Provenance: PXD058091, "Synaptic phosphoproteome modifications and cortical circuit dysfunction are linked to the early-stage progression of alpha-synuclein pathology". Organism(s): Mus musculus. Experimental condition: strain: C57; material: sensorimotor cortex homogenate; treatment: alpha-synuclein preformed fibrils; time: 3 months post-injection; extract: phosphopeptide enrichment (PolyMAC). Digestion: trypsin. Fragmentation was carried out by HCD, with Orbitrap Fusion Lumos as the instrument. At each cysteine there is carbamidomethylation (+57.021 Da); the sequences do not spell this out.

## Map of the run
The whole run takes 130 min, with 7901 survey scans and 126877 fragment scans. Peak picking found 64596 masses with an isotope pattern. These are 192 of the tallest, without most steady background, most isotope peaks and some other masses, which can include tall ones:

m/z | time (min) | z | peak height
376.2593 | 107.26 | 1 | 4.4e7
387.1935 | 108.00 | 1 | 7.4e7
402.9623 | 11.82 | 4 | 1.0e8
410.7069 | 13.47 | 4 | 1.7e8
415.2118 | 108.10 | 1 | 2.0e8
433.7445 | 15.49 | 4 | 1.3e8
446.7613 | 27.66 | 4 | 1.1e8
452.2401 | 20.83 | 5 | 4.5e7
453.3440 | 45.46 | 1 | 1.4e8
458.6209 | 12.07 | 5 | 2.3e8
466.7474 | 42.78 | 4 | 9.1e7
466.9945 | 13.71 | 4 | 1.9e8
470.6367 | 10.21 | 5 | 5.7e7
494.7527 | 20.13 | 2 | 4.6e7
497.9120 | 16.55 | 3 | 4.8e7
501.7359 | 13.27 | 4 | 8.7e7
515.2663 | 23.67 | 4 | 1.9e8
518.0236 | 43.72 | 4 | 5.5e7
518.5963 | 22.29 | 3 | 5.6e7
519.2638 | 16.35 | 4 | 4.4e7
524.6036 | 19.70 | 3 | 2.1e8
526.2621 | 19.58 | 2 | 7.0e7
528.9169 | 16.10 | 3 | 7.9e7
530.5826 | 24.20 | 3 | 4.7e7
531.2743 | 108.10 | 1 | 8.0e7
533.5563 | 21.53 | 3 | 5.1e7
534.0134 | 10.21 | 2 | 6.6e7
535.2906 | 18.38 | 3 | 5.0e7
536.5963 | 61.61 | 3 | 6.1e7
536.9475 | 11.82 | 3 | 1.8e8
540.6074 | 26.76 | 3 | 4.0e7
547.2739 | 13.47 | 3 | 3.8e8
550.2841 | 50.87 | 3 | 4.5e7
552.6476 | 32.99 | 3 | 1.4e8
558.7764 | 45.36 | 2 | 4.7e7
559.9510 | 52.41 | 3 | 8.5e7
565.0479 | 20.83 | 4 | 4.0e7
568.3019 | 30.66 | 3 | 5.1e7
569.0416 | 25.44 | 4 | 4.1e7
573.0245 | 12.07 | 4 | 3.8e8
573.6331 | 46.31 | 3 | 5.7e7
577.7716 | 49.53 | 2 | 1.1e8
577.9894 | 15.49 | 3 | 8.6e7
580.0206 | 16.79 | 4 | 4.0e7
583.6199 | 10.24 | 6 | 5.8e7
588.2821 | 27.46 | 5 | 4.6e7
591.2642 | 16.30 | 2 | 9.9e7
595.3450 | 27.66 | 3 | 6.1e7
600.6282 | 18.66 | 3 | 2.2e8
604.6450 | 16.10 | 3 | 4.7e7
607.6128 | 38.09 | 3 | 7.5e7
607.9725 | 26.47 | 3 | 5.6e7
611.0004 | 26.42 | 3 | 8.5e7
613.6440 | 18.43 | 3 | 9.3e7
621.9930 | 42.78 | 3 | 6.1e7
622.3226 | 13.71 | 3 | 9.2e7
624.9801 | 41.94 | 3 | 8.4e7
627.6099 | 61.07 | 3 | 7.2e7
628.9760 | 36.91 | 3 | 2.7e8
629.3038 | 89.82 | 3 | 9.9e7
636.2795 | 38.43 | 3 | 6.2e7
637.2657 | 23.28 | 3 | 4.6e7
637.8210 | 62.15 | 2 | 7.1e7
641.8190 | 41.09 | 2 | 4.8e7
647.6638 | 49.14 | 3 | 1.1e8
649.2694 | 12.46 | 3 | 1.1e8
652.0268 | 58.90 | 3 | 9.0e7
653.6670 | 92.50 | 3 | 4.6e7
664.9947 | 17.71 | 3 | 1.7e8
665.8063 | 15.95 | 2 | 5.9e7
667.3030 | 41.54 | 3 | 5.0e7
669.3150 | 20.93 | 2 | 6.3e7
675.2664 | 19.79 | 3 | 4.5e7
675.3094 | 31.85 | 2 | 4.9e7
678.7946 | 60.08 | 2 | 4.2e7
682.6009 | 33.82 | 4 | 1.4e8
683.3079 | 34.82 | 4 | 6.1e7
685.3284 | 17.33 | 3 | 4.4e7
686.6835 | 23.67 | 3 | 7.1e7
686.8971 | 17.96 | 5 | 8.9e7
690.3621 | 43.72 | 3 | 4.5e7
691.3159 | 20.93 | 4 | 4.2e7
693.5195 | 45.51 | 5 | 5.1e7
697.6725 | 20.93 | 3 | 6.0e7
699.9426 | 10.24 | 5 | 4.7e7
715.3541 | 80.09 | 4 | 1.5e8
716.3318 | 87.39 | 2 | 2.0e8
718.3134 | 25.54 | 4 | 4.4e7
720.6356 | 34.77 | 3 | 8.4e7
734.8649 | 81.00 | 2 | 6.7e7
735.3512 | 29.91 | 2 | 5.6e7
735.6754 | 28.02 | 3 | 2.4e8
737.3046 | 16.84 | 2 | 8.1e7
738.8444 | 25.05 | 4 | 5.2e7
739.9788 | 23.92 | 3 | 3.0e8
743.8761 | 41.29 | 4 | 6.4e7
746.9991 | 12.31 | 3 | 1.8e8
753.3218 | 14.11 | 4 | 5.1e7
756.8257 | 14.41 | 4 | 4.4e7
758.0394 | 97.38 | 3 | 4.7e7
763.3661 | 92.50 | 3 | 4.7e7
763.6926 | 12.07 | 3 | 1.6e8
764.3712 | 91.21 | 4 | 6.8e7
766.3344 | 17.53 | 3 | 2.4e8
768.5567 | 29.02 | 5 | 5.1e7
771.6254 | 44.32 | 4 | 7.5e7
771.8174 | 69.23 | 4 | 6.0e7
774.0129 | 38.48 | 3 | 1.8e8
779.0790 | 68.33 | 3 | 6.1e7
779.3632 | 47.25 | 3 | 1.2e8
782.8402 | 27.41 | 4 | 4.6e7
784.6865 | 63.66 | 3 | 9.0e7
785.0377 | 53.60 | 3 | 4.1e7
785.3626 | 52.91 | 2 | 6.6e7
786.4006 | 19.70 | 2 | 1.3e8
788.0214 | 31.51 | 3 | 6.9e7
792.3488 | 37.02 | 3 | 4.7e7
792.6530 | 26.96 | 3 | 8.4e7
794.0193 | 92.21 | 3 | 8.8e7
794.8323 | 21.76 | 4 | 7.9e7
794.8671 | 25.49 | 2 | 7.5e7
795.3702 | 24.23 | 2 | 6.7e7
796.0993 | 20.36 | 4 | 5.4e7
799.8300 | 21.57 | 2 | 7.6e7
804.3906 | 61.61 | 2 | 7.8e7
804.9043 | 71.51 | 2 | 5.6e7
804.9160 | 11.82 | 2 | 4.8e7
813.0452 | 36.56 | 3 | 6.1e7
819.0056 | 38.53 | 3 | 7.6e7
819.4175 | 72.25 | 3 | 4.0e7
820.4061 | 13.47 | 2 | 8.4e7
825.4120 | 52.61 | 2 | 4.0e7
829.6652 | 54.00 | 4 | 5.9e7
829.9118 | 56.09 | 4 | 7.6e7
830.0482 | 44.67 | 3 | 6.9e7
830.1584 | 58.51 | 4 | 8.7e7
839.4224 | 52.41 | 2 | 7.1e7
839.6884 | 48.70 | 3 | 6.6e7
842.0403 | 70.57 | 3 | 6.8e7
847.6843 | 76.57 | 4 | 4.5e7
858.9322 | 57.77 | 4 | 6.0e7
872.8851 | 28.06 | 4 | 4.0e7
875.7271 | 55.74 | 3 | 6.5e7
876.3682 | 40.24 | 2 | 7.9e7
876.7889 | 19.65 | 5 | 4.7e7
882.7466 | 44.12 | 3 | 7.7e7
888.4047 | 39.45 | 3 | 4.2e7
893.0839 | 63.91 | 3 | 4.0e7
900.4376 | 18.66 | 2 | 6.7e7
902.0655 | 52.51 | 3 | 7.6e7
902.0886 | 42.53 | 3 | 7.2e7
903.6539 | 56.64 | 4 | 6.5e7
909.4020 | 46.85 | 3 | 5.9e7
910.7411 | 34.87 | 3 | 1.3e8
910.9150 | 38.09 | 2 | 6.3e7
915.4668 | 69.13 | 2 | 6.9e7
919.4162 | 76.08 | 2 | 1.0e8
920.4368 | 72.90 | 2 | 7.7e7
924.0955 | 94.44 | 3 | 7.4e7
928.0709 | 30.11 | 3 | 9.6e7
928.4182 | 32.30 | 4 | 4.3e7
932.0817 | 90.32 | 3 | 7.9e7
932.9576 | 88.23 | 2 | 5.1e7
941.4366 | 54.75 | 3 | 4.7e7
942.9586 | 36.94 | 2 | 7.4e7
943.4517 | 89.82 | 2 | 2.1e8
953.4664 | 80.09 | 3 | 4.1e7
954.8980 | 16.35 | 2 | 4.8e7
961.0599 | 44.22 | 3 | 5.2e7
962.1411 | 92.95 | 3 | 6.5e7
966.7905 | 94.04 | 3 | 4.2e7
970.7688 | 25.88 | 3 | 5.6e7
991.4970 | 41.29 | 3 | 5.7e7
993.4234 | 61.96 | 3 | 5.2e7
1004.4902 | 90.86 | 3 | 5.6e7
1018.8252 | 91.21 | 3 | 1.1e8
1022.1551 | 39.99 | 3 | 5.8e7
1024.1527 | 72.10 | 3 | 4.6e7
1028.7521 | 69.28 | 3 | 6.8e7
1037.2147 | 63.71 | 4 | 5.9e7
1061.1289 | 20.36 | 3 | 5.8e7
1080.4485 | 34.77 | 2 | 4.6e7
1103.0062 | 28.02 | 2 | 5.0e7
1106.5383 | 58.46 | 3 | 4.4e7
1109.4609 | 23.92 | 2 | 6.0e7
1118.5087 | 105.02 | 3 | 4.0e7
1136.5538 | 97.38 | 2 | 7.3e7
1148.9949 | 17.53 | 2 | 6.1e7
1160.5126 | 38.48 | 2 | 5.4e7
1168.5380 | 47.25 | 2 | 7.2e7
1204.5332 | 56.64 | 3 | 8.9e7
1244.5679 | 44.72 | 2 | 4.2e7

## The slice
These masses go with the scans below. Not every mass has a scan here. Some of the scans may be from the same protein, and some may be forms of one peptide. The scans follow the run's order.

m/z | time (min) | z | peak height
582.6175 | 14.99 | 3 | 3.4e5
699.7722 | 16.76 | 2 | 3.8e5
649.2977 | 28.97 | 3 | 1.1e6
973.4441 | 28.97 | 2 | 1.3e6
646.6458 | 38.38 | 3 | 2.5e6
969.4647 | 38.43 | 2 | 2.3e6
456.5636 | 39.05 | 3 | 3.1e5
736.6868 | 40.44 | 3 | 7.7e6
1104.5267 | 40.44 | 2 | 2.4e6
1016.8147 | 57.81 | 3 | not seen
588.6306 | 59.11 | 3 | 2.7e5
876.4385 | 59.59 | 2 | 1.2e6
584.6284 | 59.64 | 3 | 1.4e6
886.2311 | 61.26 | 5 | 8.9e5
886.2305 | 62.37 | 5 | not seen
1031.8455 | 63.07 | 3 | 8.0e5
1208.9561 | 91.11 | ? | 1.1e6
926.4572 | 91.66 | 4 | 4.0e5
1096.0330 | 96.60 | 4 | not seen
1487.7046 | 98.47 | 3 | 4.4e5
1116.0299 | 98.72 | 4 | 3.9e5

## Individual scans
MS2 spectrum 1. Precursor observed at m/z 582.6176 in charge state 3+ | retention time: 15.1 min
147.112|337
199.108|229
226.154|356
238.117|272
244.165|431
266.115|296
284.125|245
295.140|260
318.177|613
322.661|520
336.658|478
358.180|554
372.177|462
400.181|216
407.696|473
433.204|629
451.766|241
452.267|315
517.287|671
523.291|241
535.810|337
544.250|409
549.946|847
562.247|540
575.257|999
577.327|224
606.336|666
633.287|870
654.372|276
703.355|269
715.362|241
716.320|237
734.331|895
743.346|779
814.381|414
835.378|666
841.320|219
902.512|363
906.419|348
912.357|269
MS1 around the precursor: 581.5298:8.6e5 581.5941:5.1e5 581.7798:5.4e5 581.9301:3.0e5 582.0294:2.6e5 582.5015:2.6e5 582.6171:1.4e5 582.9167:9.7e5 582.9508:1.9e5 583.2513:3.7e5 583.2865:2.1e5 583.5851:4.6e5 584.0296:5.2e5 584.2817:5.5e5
Best candidate: [Gln->pyro-Glu]-QATGPGT[Phospho]PAPAKPGPHAK [90%]
Source protein: Voltage-dependent T-type calcium channel subunit alpha (Cacna1i, E9Q7P2)
Ion assignments:
147.112|337 y1
199.108|229 none
226.154|356 none
238.117|272 none
244.165|431 none
266.115|296 b3-H2O
284.125|245 b3
295.140|260 none
318.177|613 none
322.661|520 none
336.658|478 none
358.180|554 none
372.177|462 none
400.181|216 none
407.696|473 none
433.204|629 none
451.766|241 y9++
452.267|315 y4
517.287|671 none
523.291|241 none
535.810|337 y11++
544.250|409 none
549.946|847 none
562.247|540 b12-NH3++
575.257|999 none
577.327|224 y12-H3PO4++
606.336|666 y6
633.287|870 none
654.372|276 y14-H3PO4++
703.355|269 y14++
715.362|241 none
716.320|237 none
734.331|895 none
743.346|779 none
814.381|414 none
835.378|666 none
841.320|219 none
902.512|363 y9
906.419|348 none
912.357|269 none

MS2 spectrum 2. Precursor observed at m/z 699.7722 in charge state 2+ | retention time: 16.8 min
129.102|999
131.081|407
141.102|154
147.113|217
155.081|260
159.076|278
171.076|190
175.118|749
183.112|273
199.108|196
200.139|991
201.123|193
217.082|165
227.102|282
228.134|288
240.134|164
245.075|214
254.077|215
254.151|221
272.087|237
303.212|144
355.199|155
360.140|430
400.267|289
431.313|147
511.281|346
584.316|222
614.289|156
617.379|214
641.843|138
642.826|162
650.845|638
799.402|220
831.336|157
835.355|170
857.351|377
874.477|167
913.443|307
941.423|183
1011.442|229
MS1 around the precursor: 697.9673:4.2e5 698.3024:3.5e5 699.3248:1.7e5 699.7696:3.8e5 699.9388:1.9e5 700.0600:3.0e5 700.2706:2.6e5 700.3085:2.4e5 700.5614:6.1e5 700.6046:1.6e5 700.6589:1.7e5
Best candidate: unassigned

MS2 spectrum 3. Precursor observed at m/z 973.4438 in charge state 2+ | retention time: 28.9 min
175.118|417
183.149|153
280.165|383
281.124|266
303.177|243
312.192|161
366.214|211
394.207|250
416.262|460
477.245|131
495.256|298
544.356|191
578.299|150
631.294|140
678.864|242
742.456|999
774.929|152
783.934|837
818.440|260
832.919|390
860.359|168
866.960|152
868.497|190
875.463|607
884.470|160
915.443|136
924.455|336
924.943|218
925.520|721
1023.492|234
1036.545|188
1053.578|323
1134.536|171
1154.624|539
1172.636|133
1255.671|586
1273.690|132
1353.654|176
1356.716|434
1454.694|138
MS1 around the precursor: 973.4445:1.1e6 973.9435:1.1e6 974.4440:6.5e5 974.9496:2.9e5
Best candidate: GGS[Phospho]PLTTTQGGS[Phospho]PTKLQR [99%]
Source protein: Catenin delta-2 (Ctnnd2, O35927)
Ion assignments:
175.118|417 y1
183.149|153 none
280.165|383 none
281.124|266 b4-H3PO4
303.177|243 y2
312.192|161 internal-PLT
366.214|211 none
394.207|250 b5-H3PO4
416.262|460 y3
477.245|131 none
495.256|298 b6-H3PO4
544.356|191 y4
578.299|150 none
631.294|140 none
678.864|242 y13-H3PO4++
742.456|999 y6
774.929|152 none
783.934|837 y15-H3PO4++
818.440|260 none
832.919|390 y15++
860.359|168 none
866.960|152 none
868.497|190 y8-H3PO4
875.463|607 none
884.470|160 none
915.443|136 none
924.455|336 precursor-H3PO4++
924.943|218 none
925.520|721 y9-H3PO4
1023.492|234 y9
1036.545|188 none
1053.578|323 y10-H3PO4
1134.536|171 y10-NH3
1154.624|539 y11-H3PO4
1172.636|133 none
1255.671|586 y12-H3PO4
1273.690|132 none
1353.654|176 y12
1356.716|434 y13-H3PO4
1454.694|138 y13

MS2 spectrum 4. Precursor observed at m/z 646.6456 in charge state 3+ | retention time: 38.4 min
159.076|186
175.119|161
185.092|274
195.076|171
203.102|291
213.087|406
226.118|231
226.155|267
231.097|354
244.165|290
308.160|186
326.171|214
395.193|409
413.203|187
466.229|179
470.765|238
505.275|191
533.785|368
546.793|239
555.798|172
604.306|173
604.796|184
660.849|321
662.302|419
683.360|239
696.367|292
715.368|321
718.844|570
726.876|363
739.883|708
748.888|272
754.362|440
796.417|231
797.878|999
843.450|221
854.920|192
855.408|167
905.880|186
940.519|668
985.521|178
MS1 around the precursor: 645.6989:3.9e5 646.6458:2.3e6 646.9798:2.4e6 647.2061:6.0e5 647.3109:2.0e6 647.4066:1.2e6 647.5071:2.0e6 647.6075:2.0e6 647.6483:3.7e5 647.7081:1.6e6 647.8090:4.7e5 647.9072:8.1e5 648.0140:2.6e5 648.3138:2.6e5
Best candidate: ETISAIDTS[Phospho]PKENTPVR [98%]
Source protein: Protein shisa-6 (Shisa6, Q3UH99)
Ion assignments:
159.076|186 internal-SA
175.119|161 y1
185.092|274 none
195.076|171 none
203.102|291 a2
213.087|406 b2-H2O
226.118|231 none
226.155|267 internal-PK
231.097|354 b2
244.165|290 none
308.160|186 none
326.171|214 b3-H2O
395.193|409 none
413.203|187 b4-H2O
466.229|179 none
470.765|238 y8++
505.275|191 y9-H3PO4++
533.785|368 none
546.793|239 none
555.798|172 y10-H3PO4++
604.306|173 none
604.796|184 none
660.849|321 none
662.302|419 y11++
683.360|239 none
696.367|292 none
715.368|321 y6
718.844|570 y12++
726.876|363 none
739.883|708 none
748.888|272 y14-H3PO4++
754.362|440 y13++
796.417|231 none
797.878|999 y14++
843.450|221 none
854.920|192 none
855.408|167 none
905.880|186 none
940.519|668 y8
985.521|178 none

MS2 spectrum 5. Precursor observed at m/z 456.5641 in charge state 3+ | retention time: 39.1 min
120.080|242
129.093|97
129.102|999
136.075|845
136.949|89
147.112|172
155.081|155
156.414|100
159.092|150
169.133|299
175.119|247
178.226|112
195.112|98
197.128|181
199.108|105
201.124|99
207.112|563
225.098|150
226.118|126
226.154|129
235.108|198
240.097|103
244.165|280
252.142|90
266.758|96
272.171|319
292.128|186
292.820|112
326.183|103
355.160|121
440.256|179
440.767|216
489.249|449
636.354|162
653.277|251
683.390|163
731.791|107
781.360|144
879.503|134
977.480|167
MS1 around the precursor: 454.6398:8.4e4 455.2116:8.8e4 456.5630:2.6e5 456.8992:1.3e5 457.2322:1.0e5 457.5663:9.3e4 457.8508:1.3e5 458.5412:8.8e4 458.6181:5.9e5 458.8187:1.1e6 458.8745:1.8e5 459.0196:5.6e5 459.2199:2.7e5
Best candidate: AYGVPVKPMT[Phospho]PK [99%]
Source protein: Cyclin-dependent kinase 10 (Cdk10, Q3UMM4)
Ion assignments:
120.080|242 none
129.093|97 none
129.102|999 y1-H2O
136.075|845 imm. Y
136.949|89 none
147.112|172 y1
155.081|155 none
156.414|100 none
159.092|150 none
169.133|299 internal-VP-CO
175.119|247 none
178.226|112 none
195.112|98 none
197.128|181 internal-VP
199.108|105 none
201.124|99 none
207.112|563 a2
225.098|150 none
226.118|126 none
226.154|129 y2-H2O
235.108|198 b2
240.097|103 none
244.165|280 y2
252.142|90 none
266.758|96 none
272.171|319 none
292.128|186 b3
292.820|112 none
326.183|103 none
355.160|121 none
440.256|179 y8-H3PO4++
440.767|216 none
489.249|449 y8++
636.354|162 none
653.277|251 y5
683.390|163 y6-H3PO4
731.791|107 none
781.360|144 y6
879.503|134 y8-H3PO4
977.480|167 y8

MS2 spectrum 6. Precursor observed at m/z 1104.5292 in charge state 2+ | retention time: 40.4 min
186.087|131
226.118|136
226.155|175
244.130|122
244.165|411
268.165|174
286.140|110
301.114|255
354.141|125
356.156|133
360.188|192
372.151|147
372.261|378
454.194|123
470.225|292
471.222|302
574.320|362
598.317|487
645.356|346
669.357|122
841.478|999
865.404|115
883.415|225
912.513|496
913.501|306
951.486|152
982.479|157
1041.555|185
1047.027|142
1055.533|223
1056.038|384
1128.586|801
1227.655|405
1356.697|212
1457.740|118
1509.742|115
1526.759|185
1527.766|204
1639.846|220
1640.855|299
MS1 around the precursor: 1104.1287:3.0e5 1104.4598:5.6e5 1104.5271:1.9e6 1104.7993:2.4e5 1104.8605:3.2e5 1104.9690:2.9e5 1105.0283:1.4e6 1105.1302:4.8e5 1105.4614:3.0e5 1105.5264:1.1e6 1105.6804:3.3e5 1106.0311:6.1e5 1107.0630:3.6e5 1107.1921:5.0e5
Best candidate: VADGQIS[Phospho]TEVSEAPVASDKPK [95%]
Source protein: Sodium- and chloride-dependent GABA transporter 1 (Slc6a1, P31648)
Ion assignments:
186.087|131 internal-GQ
226.118|136 none
226.155|175 y2-H2O
244.130|122 internal-DK
244.165|411 y2
268.165|174 internal-APV
286.140|110 b3
301.114|255 internal-DGQ
354.141|125 none
356.156|133 none
360.188|192 none
372.151|147 internal-ADGQ
372.261|378 y3
454.194|123 b5-NH3
470.225|292 internal-PVASD
471.222|302 b5
574.320|362 y5
598.317|487 internal-PVASDK
645.356|346 y6
669.357|122 none
841.478|999 y8
865.404|115 none
883.415|225 b9-H3PO4
912.513|496 y9
913.501|306 none
951.486|152 none
982.479|157 b10-H3PO4
1041.555|185 y10
1047.027|142 none
1055.533|223 precursor-H3PO4++
1056.038|384 precursor-H3PO4++ iso1
1128.586|801 y11
1227.655|405 y12
1356.697|212 y13
1457.740|118 y14
1509.742|115 none
1526.759|185 y15-H3PO4
1527.766|204 y15-H3PO4 iso1
1639.846|220 y16-H3PO4
1640.855|299 y16-H3PO4 iso1

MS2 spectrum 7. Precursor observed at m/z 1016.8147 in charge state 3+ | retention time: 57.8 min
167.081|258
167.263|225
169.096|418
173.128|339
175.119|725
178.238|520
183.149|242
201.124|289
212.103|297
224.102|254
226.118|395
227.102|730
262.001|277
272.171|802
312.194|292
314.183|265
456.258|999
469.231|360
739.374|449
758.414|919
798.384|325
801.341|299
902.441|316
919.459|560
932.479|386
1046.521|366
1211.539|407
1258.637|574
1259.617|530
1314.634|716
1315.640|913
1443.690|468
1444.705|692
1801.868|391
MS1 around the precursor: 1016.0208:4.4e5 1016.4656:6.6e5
Best candidate: S[Phospho]PGSNSKVPEIEVTVEGPNNSSPQTSAVR picked at isotope +1 [80%] or none of these [20%]
Source protein: General transcription factor II-I (Gtf2i, Q9ESZ8), if the peptide is right
Ion assignments:
167.081|258 b2-H3PO4
167.263|225 none
169.096|418 none
173.128|339 none
175.119|725 y1
178.238|520 none
183.149|242 none
201.124|289 none
212.103|297 none
224.102|254 b3-H3PO4
226.118|395 none
227.102|730 none
262.001|277 none
272.171|802 none
312.194|292 none
314.183|265 none
456.258|999 none
469.231|360 internal-PEIE
739.374|449 b8-H3PO4
758.414|919 y7
798.384|325 none
801.341|299 none
902.441|316 none
919.459|560 none
932.479|386 y9
1046.521|366 y10
1211.539|407 none
1258.637|574 none
1259.617|530 none
1314.634|716 y13
1315.640|913 y13 iso1
1443.690|468 y14
1444.705|692 y14 iso1
1801.868|391 none

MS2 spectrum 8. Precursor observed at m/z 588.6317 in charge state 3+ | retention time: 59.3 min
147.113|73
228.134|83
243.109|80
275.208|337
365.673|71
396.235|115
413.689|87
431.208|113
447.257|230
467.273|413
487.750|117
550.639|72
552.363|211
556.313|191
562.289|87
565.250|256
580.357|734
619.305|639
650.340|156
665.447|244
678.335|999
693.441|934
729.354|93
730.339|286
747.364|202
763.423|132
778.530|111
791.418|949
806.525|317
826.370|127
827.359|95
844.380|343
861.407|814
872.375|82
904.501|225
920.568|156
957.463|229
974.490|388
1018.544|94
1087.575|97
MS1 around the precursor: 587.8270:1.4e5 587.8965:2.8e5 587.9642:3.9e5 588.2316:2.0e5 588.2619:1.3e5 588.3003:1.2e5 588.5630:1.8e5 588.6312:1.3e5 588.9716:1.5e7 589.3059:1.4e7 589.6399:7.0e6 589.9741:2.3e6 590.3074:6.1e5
Best candidate: unassigned

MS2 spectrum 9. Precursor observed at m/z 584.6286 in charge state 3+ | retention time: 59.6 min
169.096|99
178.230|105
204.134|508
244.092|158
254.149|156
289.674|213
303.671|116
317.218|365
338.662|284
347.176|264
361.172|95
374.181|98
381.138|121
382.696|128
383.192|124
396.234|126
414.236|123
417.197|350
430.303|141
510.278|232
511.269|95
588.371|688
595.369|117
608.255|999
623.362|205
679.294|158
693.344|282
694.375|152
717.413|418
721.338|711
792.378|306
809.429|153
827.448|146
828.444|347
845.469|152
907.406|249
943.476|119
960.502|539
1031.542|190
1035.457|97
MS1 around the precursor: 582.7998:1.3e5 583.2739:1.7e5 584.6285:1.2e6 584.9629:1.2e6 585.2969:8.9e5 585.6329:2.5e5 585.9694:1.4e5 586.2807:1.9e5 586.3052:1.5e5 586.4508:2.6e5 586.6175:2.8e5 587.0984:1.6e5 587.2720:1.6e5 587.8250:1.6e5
Best candidate: GRS[Phospho]LNIADQEGTLLGK [99%]
Source protein: SURP and G-patch domain-containing protein 2 (Sugp2, Q8CH09)
Ion assignments:
169.096|99 none
178.230|105 none
204.134|508 y2
244.092|158 internal-DQ
254.149|156 none
289.674|213 none
303.671|116 none
317.218|365 y3
338.662|284 none
347.176|264 none
361.172|95 b6++
374.181|98 none
381.138|121 none
382.696|128 none
383.192|124 none
396.234|126 b4-H3PO4
414.236|123 y8-H2O++
417.197|350 none
430.303|141 y4
510.278|232 b5-H3PO4
511.269|95 none
588.371|688 y6
595.369|117 none
608.255|999 b5
623.362|205 b6-H3PO4
679.294|158 none
693.344|282 a6
694.375|152 none
717.413|418 y7
721.338|711 b6
792.378|306 b7
809.429|153 b8-H3PO4
827.448|146 y8-H2O
828.444|347 y8-NH3
845.469|152 y8
907.406|249 b8
943.476|119 y9-NH3
960.502|539 y9
1031.542|190 y10
1035.457|97 b9

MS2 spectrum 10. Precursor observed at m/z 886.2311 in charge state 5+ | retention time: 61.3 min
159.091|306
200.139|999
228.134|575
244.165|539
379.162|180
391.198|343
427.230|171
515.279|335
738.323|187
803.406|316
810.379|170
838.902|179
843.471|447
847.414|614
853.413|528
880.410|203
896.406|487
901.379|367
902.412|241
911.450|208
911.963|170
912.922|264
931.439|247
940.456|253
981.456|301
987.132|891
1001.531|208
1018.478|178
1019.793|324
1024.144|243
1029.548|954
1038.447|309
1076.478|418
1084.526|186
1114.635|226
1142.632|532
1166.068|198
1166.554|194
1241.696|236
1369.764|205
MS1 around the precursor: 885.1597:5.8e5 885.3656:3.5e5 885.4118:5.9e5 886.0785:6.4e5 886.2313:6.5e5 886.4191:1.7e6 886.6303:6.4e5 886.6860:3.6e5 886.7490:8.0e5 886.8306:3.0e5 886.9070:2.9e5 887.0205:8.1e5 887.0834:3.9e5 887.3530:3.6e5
Best candidate: LIRPEYAWIVQPAS[Phospho]GAVSDRPGASPKRN[Deamidated]HDGECTAAPTNR picked at isotope +1 [35%] or LIRPEYAWIVQPASGAVSDRPGAS[Phospho]PKRNHDGECTAAPTNR picked at isotope +2 [15%] or LIRPEYAWIVQPAS[Phospho]GAVSDRPGASPKRNHDGECTAAPTNR picked at isotope +2 [5%] or none of these [45%]
Source protein: Nuclear pore complex protein Nup160 (Nup160, Q9Z0W3), if the peptide is right
Ion assignments, assuming the first:
159.091|306 imm. W
200.139|999 none
228.134|575 internal-GAV
244.165|539 none
379.162|180 none
391.198|343 none
427.230|171 none
515.279|335 b8++
738.323|187 none
803.406|316 none
810.379|170 none
838.902|179 none
843.471|447 b7
847.414|614 none
853.413|528 none
880.410|203 none
896.406|487 none
901.379|367 none
902.412|241 none
911.450|208 none
911.963|170 none
912.922|264 y16++
931.439|247 none
940.456|253 none
981.456|301 none
987.132|891 none
1001.531|208 none
1018.478|178 none
1019.793|324 y29+++
1024.144|243 none
1029.548|954 b8
1038.447|309 none
1076.478|418 y10
1084.526|186 none
1114.635|226 a9
1142.632|532 b9
1166.068|198 none
1166.554|194 none
1241.696|236 b10
1369.764|205 b11

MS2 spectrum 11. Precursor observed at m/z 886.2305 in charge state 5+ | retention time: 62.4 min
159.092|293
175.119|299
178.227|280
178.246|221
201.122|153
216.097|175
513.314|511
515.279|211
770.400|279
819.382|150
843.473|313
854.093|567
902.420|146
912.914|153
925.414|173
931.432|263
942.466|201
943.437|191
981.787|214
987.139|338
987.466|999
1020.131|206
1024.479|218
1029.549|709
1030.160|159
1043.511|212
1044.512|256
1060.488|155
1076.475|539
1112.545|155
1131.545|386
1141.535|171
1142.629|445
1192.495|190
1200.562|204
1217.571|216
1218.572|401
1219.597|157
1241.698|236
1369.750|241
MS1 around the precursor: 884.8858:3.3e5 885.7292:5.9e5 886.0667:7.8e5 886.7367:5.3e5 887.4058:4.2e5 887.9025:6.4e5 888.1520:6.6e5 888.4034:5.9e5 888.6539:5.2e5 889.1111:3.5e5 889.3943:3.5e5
Best candidate: LIRPEYAWIVQPAS[Phospho]GAVSDRPGASPKRN[Deamidated]HDGECTAAPTNR picked at isotope +1 [25%] or LIRPEYAWIVQPASGAVSDRPGAS[Phospho]PKRNHDGECTAAPTNR picked at isotope +2 [15%] or LIRPEYAWIVQPAS[Phospho]GAVSDRPGASPKRNHDGECTAAPTNR picked at isotope +2 [5%] or LIRPEYAWIVQPASGAVS[Phospho]DRPGASPKRNHDGECTAAPTNR picked at isotope +2 [5%] or none of these [50%]
Source protein: Nuclear pore complex protein Nup160 (Nup160, Q9Z0W3), if the peptide is right
Ion assignments, assuming the first:
159.092|293 imm. W
175.119|299 y1
178.227|280 none
178.246|221 none
201.122|153 none
216.097|175 internal-GAS
513.314|511 none
515.279|211 b8++
770.400|279 none
819.382|150 none
843.473|313 b7
854.093|567 none
902.420|146 none
912.914|153 y16++
925.414|173 none
931.432|263 none
942.466|201 none
943.437|191 none
981.787|214 none
987.139|338 none
987.466|999 none
1020.131|206 none
1024.479|218 none
1029.549|709 b8
1030.160|159 none
1043.511|212 none
1044.512|256 none
1060.488|155 y20-NH3++
1076.475|539 y10
1112.545|155 none
1131.545|386 none
1141.535|171 none
1142.629|445 b9
1192.495|190 none
1200.562|204 none
1217.571|216 none
1218.572|401 none
1219.597|157 none
1241.698|236 b10
1369.750|241 b11

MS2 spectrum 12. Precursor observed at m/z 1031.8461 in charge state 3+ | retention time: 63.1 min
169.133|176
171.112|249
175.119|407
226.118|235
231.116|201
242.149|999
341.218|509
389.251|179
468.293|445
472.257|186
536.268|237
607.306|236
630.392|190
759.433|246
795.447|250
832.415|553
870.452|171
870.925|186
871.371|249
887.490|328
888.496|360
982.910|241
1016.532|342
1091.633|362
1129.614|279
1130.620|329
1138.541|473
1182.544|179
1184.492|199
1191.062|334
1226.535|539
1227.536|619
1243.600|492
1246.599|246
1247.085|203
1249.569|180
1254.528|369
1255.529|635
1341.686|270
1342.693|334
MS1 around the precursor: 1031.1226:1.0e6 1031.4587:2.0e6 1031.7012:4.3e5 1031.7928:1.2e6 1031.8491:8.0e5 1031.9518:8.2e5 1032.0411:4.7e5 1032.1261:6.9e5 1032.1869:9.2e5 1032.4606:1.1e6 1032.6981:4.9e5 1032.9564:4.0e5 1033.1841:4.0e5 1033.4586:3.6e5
Best candidate: LQVMIQPSEDIVRPEN[Deamidated]GPEQPQAGSSASK [80%] or none of these [20%]
Source protein: Sodium- and chloride-dependent GABA transporter 1 (Slc6a1, P31648), if the peptide is right
Ion assignments:
169.133|176 none
171.112|249 none
175.119|407 none
226.118|235 none
231.116|201 none
242.149|999 b2
341.218|509 b3
389.251|179 none
468.293|445 none
472.257|186 b4
536.268|237 y6
607.306|236 y7
630.392|190 none
759.433|246 none
795.447|250 none
832.415|553 y9
870.452|171 none
870.925|186 y17++
871.371|249 none
887.490|328 none
888.496|360 none
982.910|241 none
1016.532|342 none
1091.633|362 none
1129.614|279 none
1130.620|329 none
1138.541|473 none
1182.544|179 y23-NH3++
1184.492|199 none
1191.062|334 y23++
1226.535|539 none
1227.536|619 none
1243.600|492 y13
1246.599|246 y24-NH3++
1247.085|203 none
1249.569|180 none
1254.528|369 none
1255.529|635 none
1341.686|270 none
1342.693|334 none

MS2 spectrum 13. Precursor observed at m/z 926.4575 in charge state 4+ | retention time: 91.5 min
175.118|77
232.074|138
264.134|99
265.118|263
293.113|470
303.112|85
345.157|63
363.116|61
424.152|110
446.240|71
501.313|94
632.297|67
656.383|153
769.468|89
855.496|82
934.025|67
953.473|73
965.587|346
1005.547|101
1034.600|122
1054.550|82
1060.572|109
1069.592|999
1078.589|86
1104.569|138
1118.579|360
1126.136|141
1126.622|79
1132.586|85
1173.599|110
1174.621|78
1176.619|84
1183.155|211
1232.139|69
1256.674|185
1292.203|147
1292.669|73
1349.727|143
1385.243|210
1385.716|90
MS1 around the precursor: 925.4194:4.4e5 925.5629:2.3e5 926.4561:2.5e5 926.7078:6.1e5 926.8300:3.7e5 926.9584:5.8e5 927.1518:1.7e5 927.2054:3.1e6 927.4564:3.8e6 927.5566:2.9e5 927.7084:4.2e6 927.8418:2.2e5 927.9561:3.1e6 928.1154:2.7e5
Best candidate: VTS[Phospho]PPTVQSTISSSPIHQLSSTIGTYATLS[Phospho]PTKR [20%] or VTSPPTVQSTISSS[Phospho]PIHQLSSTIGTYATLS[Phospho]PTKR [10%] or none of these [70%]
Source protein: Catenin delta-2 (Ctnnd2, O35927), if the peptide is right
Ion assignments, assuming the first:
175.118|77 y1
232.074|138 none
264.134|99 none
265.118|263 none
293.113|470 none
303.112|85 none
345.157|63 none
363.116|61 none
424.152|110 none
446.240|71 none
501.313|94 y4
632.297|67 none
656.383|153 none
769.468|89 none
855.496|82 y8-H3PO4
934.025|67 none
953.473|73 y8
965.587|346 none
1005.547|101 none
1034.600|122 none
1054.550|82 none
1060.572|109 none
1069.592|999 none
1078.589|86 none
1104.569|138 none
1118.579|360 none
1126.136|141 none
1126.622|79 none
1132.586|85 none
1173.599|110 none
1174.621|78 none
1176.619|84 y11-H3PO4
1183.155|211 none
1232.139|69 none
1256.674|185 none
1292.203|147 none
1292.669|73 none
1349.727|143 none
1385.243|210 none
1385.716|90 none

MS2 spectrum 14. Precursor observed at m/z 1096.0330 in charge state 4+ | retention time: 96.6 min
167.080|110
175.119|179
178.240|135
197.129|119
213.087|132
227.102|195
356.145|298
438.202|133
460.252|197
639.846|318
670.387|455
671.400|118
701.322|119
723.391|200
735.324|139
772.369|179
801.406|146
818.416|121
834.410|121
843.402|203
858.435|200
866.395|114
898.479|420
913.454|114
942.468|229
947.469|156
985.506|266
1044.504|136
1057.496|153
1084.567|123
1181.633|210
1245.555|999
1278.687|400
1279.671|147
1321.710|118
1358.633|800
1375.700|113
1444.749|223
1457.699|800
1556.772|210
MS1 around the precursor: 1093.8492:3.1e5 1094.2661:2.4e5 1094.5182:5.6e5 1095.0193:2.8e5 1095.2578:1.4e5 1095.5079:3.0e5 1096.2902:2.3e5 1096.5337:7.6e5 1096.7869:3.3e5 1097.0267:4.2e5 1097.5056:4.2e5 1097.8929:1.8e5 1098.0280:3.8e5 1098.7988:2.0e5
Best candidate: QLTACPELPHNVQEILGLAQPEEPSSPS[Phospho]PPVSPMPLSPTR [60%] or QLTACPELPHNVQEILGLAQPEEPSS[Phospho]PSPPVSPMPLSPTR [20%] or QLTACPELPHNVQEILGLAQPEEPS[Phospho]SPSPPVSPMPLSPTR [5%]
Source protein: TBC1 domain family member 17 (Tbc1d17, Q8BYH7)
Ion assignments, assuming the first:
167.080|110 none
175.119|179 y1
178.240|135 none
197.129|119 none
213.087|132 none
227.102|195 none
356.145|298 internal-PEE
438.202|133 none
460.252|197 y4
639.846|318 y12++
670.387|455 y6
671.400|118 none
701.322|119 none
723.391|200 none
735.324|139 none
772.369|179 none
801.406|146 none
818.416|121 none
834.410|121 none
843.402|203 none
858.435|200 y17-H3PO4++
866.395|114 none
898.479|420 y8
913.454|114 none
942.468|229 b17-NH3++
947.469|156 none
985.506|266 y9
1044.504|136 none
1057.496|153 none
1084.567|123 none
1181.633|210 y11
1245.555|999 none
1278.687|400 y12
1279.671|147 none
1321.710|118 none
1358.633|800 none
1375.700|113 none
1444.749|223 y14-H3PO4
1457.699|800 none
1556.772|210 none
Further peaks fit a co-eluting peptide: AGYTDQVVIGMDVAASEFYR/2 at m/z 1096.53, with y5 (701.32), y7 (843.40), y9 (1057.50), y11 (1245.56), y12 (1358.63), y13 (1457.70), y14 (1556.77)

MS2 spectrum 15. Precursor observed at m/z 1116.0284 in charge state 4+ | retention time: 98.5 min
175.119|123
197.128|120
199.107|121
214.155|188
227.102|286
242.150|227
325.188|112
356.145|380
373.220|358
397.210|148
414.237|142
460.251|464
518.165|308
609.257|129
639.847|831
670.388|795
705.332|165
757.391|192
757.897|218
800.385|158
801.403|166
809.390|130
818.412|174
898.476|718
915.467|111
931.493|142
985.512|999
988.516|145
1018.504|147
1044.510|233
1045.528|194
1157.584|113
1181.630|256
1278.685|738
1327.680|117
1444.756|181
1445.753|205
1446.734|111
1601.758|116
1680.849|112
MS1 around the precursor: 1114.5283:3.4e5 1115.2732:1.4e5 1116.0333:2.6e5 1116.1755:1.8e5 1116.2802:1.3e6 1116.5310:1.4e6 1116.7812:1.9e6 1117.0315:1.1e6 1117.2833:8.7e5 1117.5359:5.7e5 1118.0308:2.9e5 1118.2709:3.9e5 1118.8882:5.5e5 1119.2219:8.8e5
Best candidate: QLTACPELPHNVQEILGLAQPEEPSS[Phospho]PS[Phospho]PPVSPMPLSPTR [65%] or QLTACPELPHNVQEILGLAQPEEPS[Phospho]SPS[Phospho]PPVSPMPLSPTR [20%] or QLTACPELPHNVQEILGLAQPEEPS[Phospho]S[Phospho]PSPPVSPMPLSPTR [5%]
Source protein: TBC1 domain family member 17 (Tbc1d17, Q8BYH7)
Ion assignments, assuming the first:
175.119|123 y1
197.128|120 internal-PV
199.107|121 internal-PT
214.155|188 a2
227.102|286 internal-PE
242.150|227 b2
325.188|112 b3-H2O
356.145|380 internal-PEE
373.220|358 y3
397.210|148 b4-NH3
414.237|142 b4
460.251|464 y4
518.165|308 none
609.257|129 none
639.847|831 y12++
670.388|795 y6
705.332|165 internal-PHNVQE
757.391|192 none
757.897|218 none
800.385|158 b14-H2O++
801.403|166 none
809.390|130 b14++
818.412|174 none
898.476|718 y8
915.467|111 none
931.493|142 none
985.512|999 y9
988.516|145 none
1018.504|147 none
1044.510|233 none
1045.528|194 none
1157.584|113 none
1181.630|256 y11
1278.685|738 y12
1327.680|117 none
1444.756|181 y14-H3PO4
1445.753|205 y14-H3PO4 iso1
1446.734|111 none
1601.758|116 none
1680.849|112 none

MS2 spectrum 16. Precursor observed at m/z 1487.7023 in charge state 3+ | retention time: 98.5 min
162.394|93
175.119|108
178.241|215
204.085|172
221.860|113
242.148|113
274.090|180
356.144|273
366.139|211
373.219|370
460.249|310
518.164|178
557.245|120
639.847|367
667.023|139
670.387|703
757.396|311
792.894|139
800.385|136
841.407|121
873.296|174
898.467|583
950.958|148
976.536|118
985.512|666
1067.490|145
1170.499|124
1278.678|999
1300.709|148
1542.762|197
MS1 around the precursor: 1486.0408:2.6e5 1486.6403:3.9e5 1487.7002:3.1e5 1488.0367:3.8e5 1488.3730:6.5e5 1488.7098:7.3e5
Best candidate: QLT[Phospho]ACPELPHNVQEILGLAQPEEPSS[Phospho]PSPPVSPMPLSPTR [20%] or QLTACPELPHNVQEILGLAQPEEPSS[Phospho]PS[Phospho]PPVSPMPLSPTR [10%] or QLT[Phospho]ACPELPHNVQEILGLAQPEEPSSPS[Phospho]PPVSPMPLSPTR [10%] or QLTACPELPHNVQEILGLAQPEEPS[Phospho]S[Phospho]PSPPVSPMPLSPTR [5%] or none of these [55%]
Source protein: TBC1 domain family member 17 (Tbc1d17, Q8BYH7), if the peptide is right
Ion assignments, assuming the first:
162.394|93 none
175.119|108 y1
178.241|215 none
204.085|172 none
221.860|113 none
242.148|113 b2
274.090|180 none
356.144|273 internal-PEE
366.139|211 internal-LT[Phospho]A
373.219|370 y3
460.249|310 y4
518.164|178 none
557.245|120 none
639.847|367 y12++
667.023|139 none
670.387|703 y6
757.396|311 none
792.894|139 none
800.385|136 b14-H3PO4++
841.407|121 none
873.296|174 none
898.467|583 none
950.958|148 none
976.536|118 none
985.512|666 y9
1067.490|145 none
1170.499|124 none
1278.678|999 y12
1300.709|148 none
1542.762|197 none

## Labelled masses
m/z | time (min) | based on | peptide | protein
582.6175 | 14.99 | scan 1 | [Gln->pyro-Glu]-QATGPGT[Phospho]PAPAKPGPHAK | Cacna1i
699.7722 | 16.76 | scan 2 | no label | -
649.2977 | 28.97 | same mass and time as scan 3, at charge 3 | GGS[Phospho]PLTTTQGGS[Phospho]PTKLQR | Ctnnd2
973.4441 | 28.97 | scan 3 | GGS[Phospho]PLTTTQGGS[Phospho]PTKLQR | Ctnnd2
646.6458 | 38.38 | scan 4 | ETISAIDTS[Phospho]PKENTPVR | Shisa6
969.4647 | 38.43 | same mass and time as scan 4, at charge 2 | ETISAIDTS[Phospho]PKENTPVR | Shisa6
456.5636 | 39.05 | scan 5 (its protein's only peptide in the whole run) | AYGVPVKPMT[Phospho]PK | Cdk10 (rests on one peptide)
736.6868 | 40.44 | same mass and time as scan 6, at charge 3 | VADGQIS[Phospho]TEVSEAPVASDKPK | Slc6a1
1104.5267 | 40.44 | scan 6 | VADGQIS[Phospho]TEVSEAPVASDKPK | Slc6a1
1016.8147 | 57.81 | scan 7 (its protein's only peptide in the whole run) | S[Phospho]PGSNSKVPEIEVTVEGPNNSSPQTSAVR picked at isotope +1 (uncertain) | Gtf2i, if the peptide is right (rests on one peptide)
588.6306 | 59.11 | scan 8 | no label | -
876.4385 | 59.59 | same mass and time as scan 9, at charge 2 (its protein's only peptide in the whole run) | GRS[Phospho]LNIADQEGTLLGK | Sugp2 (rests on one peptide)
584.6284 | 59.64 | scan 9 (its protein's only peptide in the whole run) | GRS[Phospho]LNIADQEGTLLGK | Sugp2 (rests on one peptide)
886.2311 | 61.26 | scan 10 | LIRPEYAWIVQPAS[Phospho]GAVSDRPGASPKRN[Deamidated]HDGECTAAPTNR picked at isotope +1 (only a guess) | Nup160, if the peptide is right
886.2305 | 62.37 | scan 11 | LIRPEYAWIVQPAS[Phospho]GAVSDRPGASPKRN[Deamidated]HDGECTAAPTNR picked at isotope +1 (only a guess) | Nup160, if the peptide is right
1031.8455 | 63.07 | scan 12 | LQVMIQPSEDIVRPEN[Deamidated]GPEQPQAGSSASK (uncertain) | Slc6a1, if the peptide is right
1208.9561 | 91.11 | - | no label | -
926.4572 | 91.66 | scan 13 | VTS[Phospho]PPTVQSTISSSPIHQLSSTIGTYATLS[Phospho]PTKR (only a guess) | Ctnnd2, if the peptide is right
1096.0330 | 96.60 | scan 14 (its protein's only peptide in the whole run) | QLTACPELPHNVQEILGLAQPEEPSSPS[Phospho]PPVSPMPLSPTR (site uncertain) | Tbc1d17 (rests on one peptide)
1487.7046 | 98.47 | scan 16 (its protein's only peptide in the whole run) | QLT[Phospho]ACPELPHNVQEILGLAQPEEPSS[Phospho]PSPPVSPMPLSPTR (only a guess) | Tbc1d17, if the peptide is right (rests on one peptide)
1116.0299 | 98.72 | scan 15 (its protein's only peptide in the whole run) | QLTACPELPHNVQEILGLAQPEEPSS[Phospho]PS[Phospho]PPVSPMPLSPTR (site uncertain) | Tbc1d17 (rests on one peptide)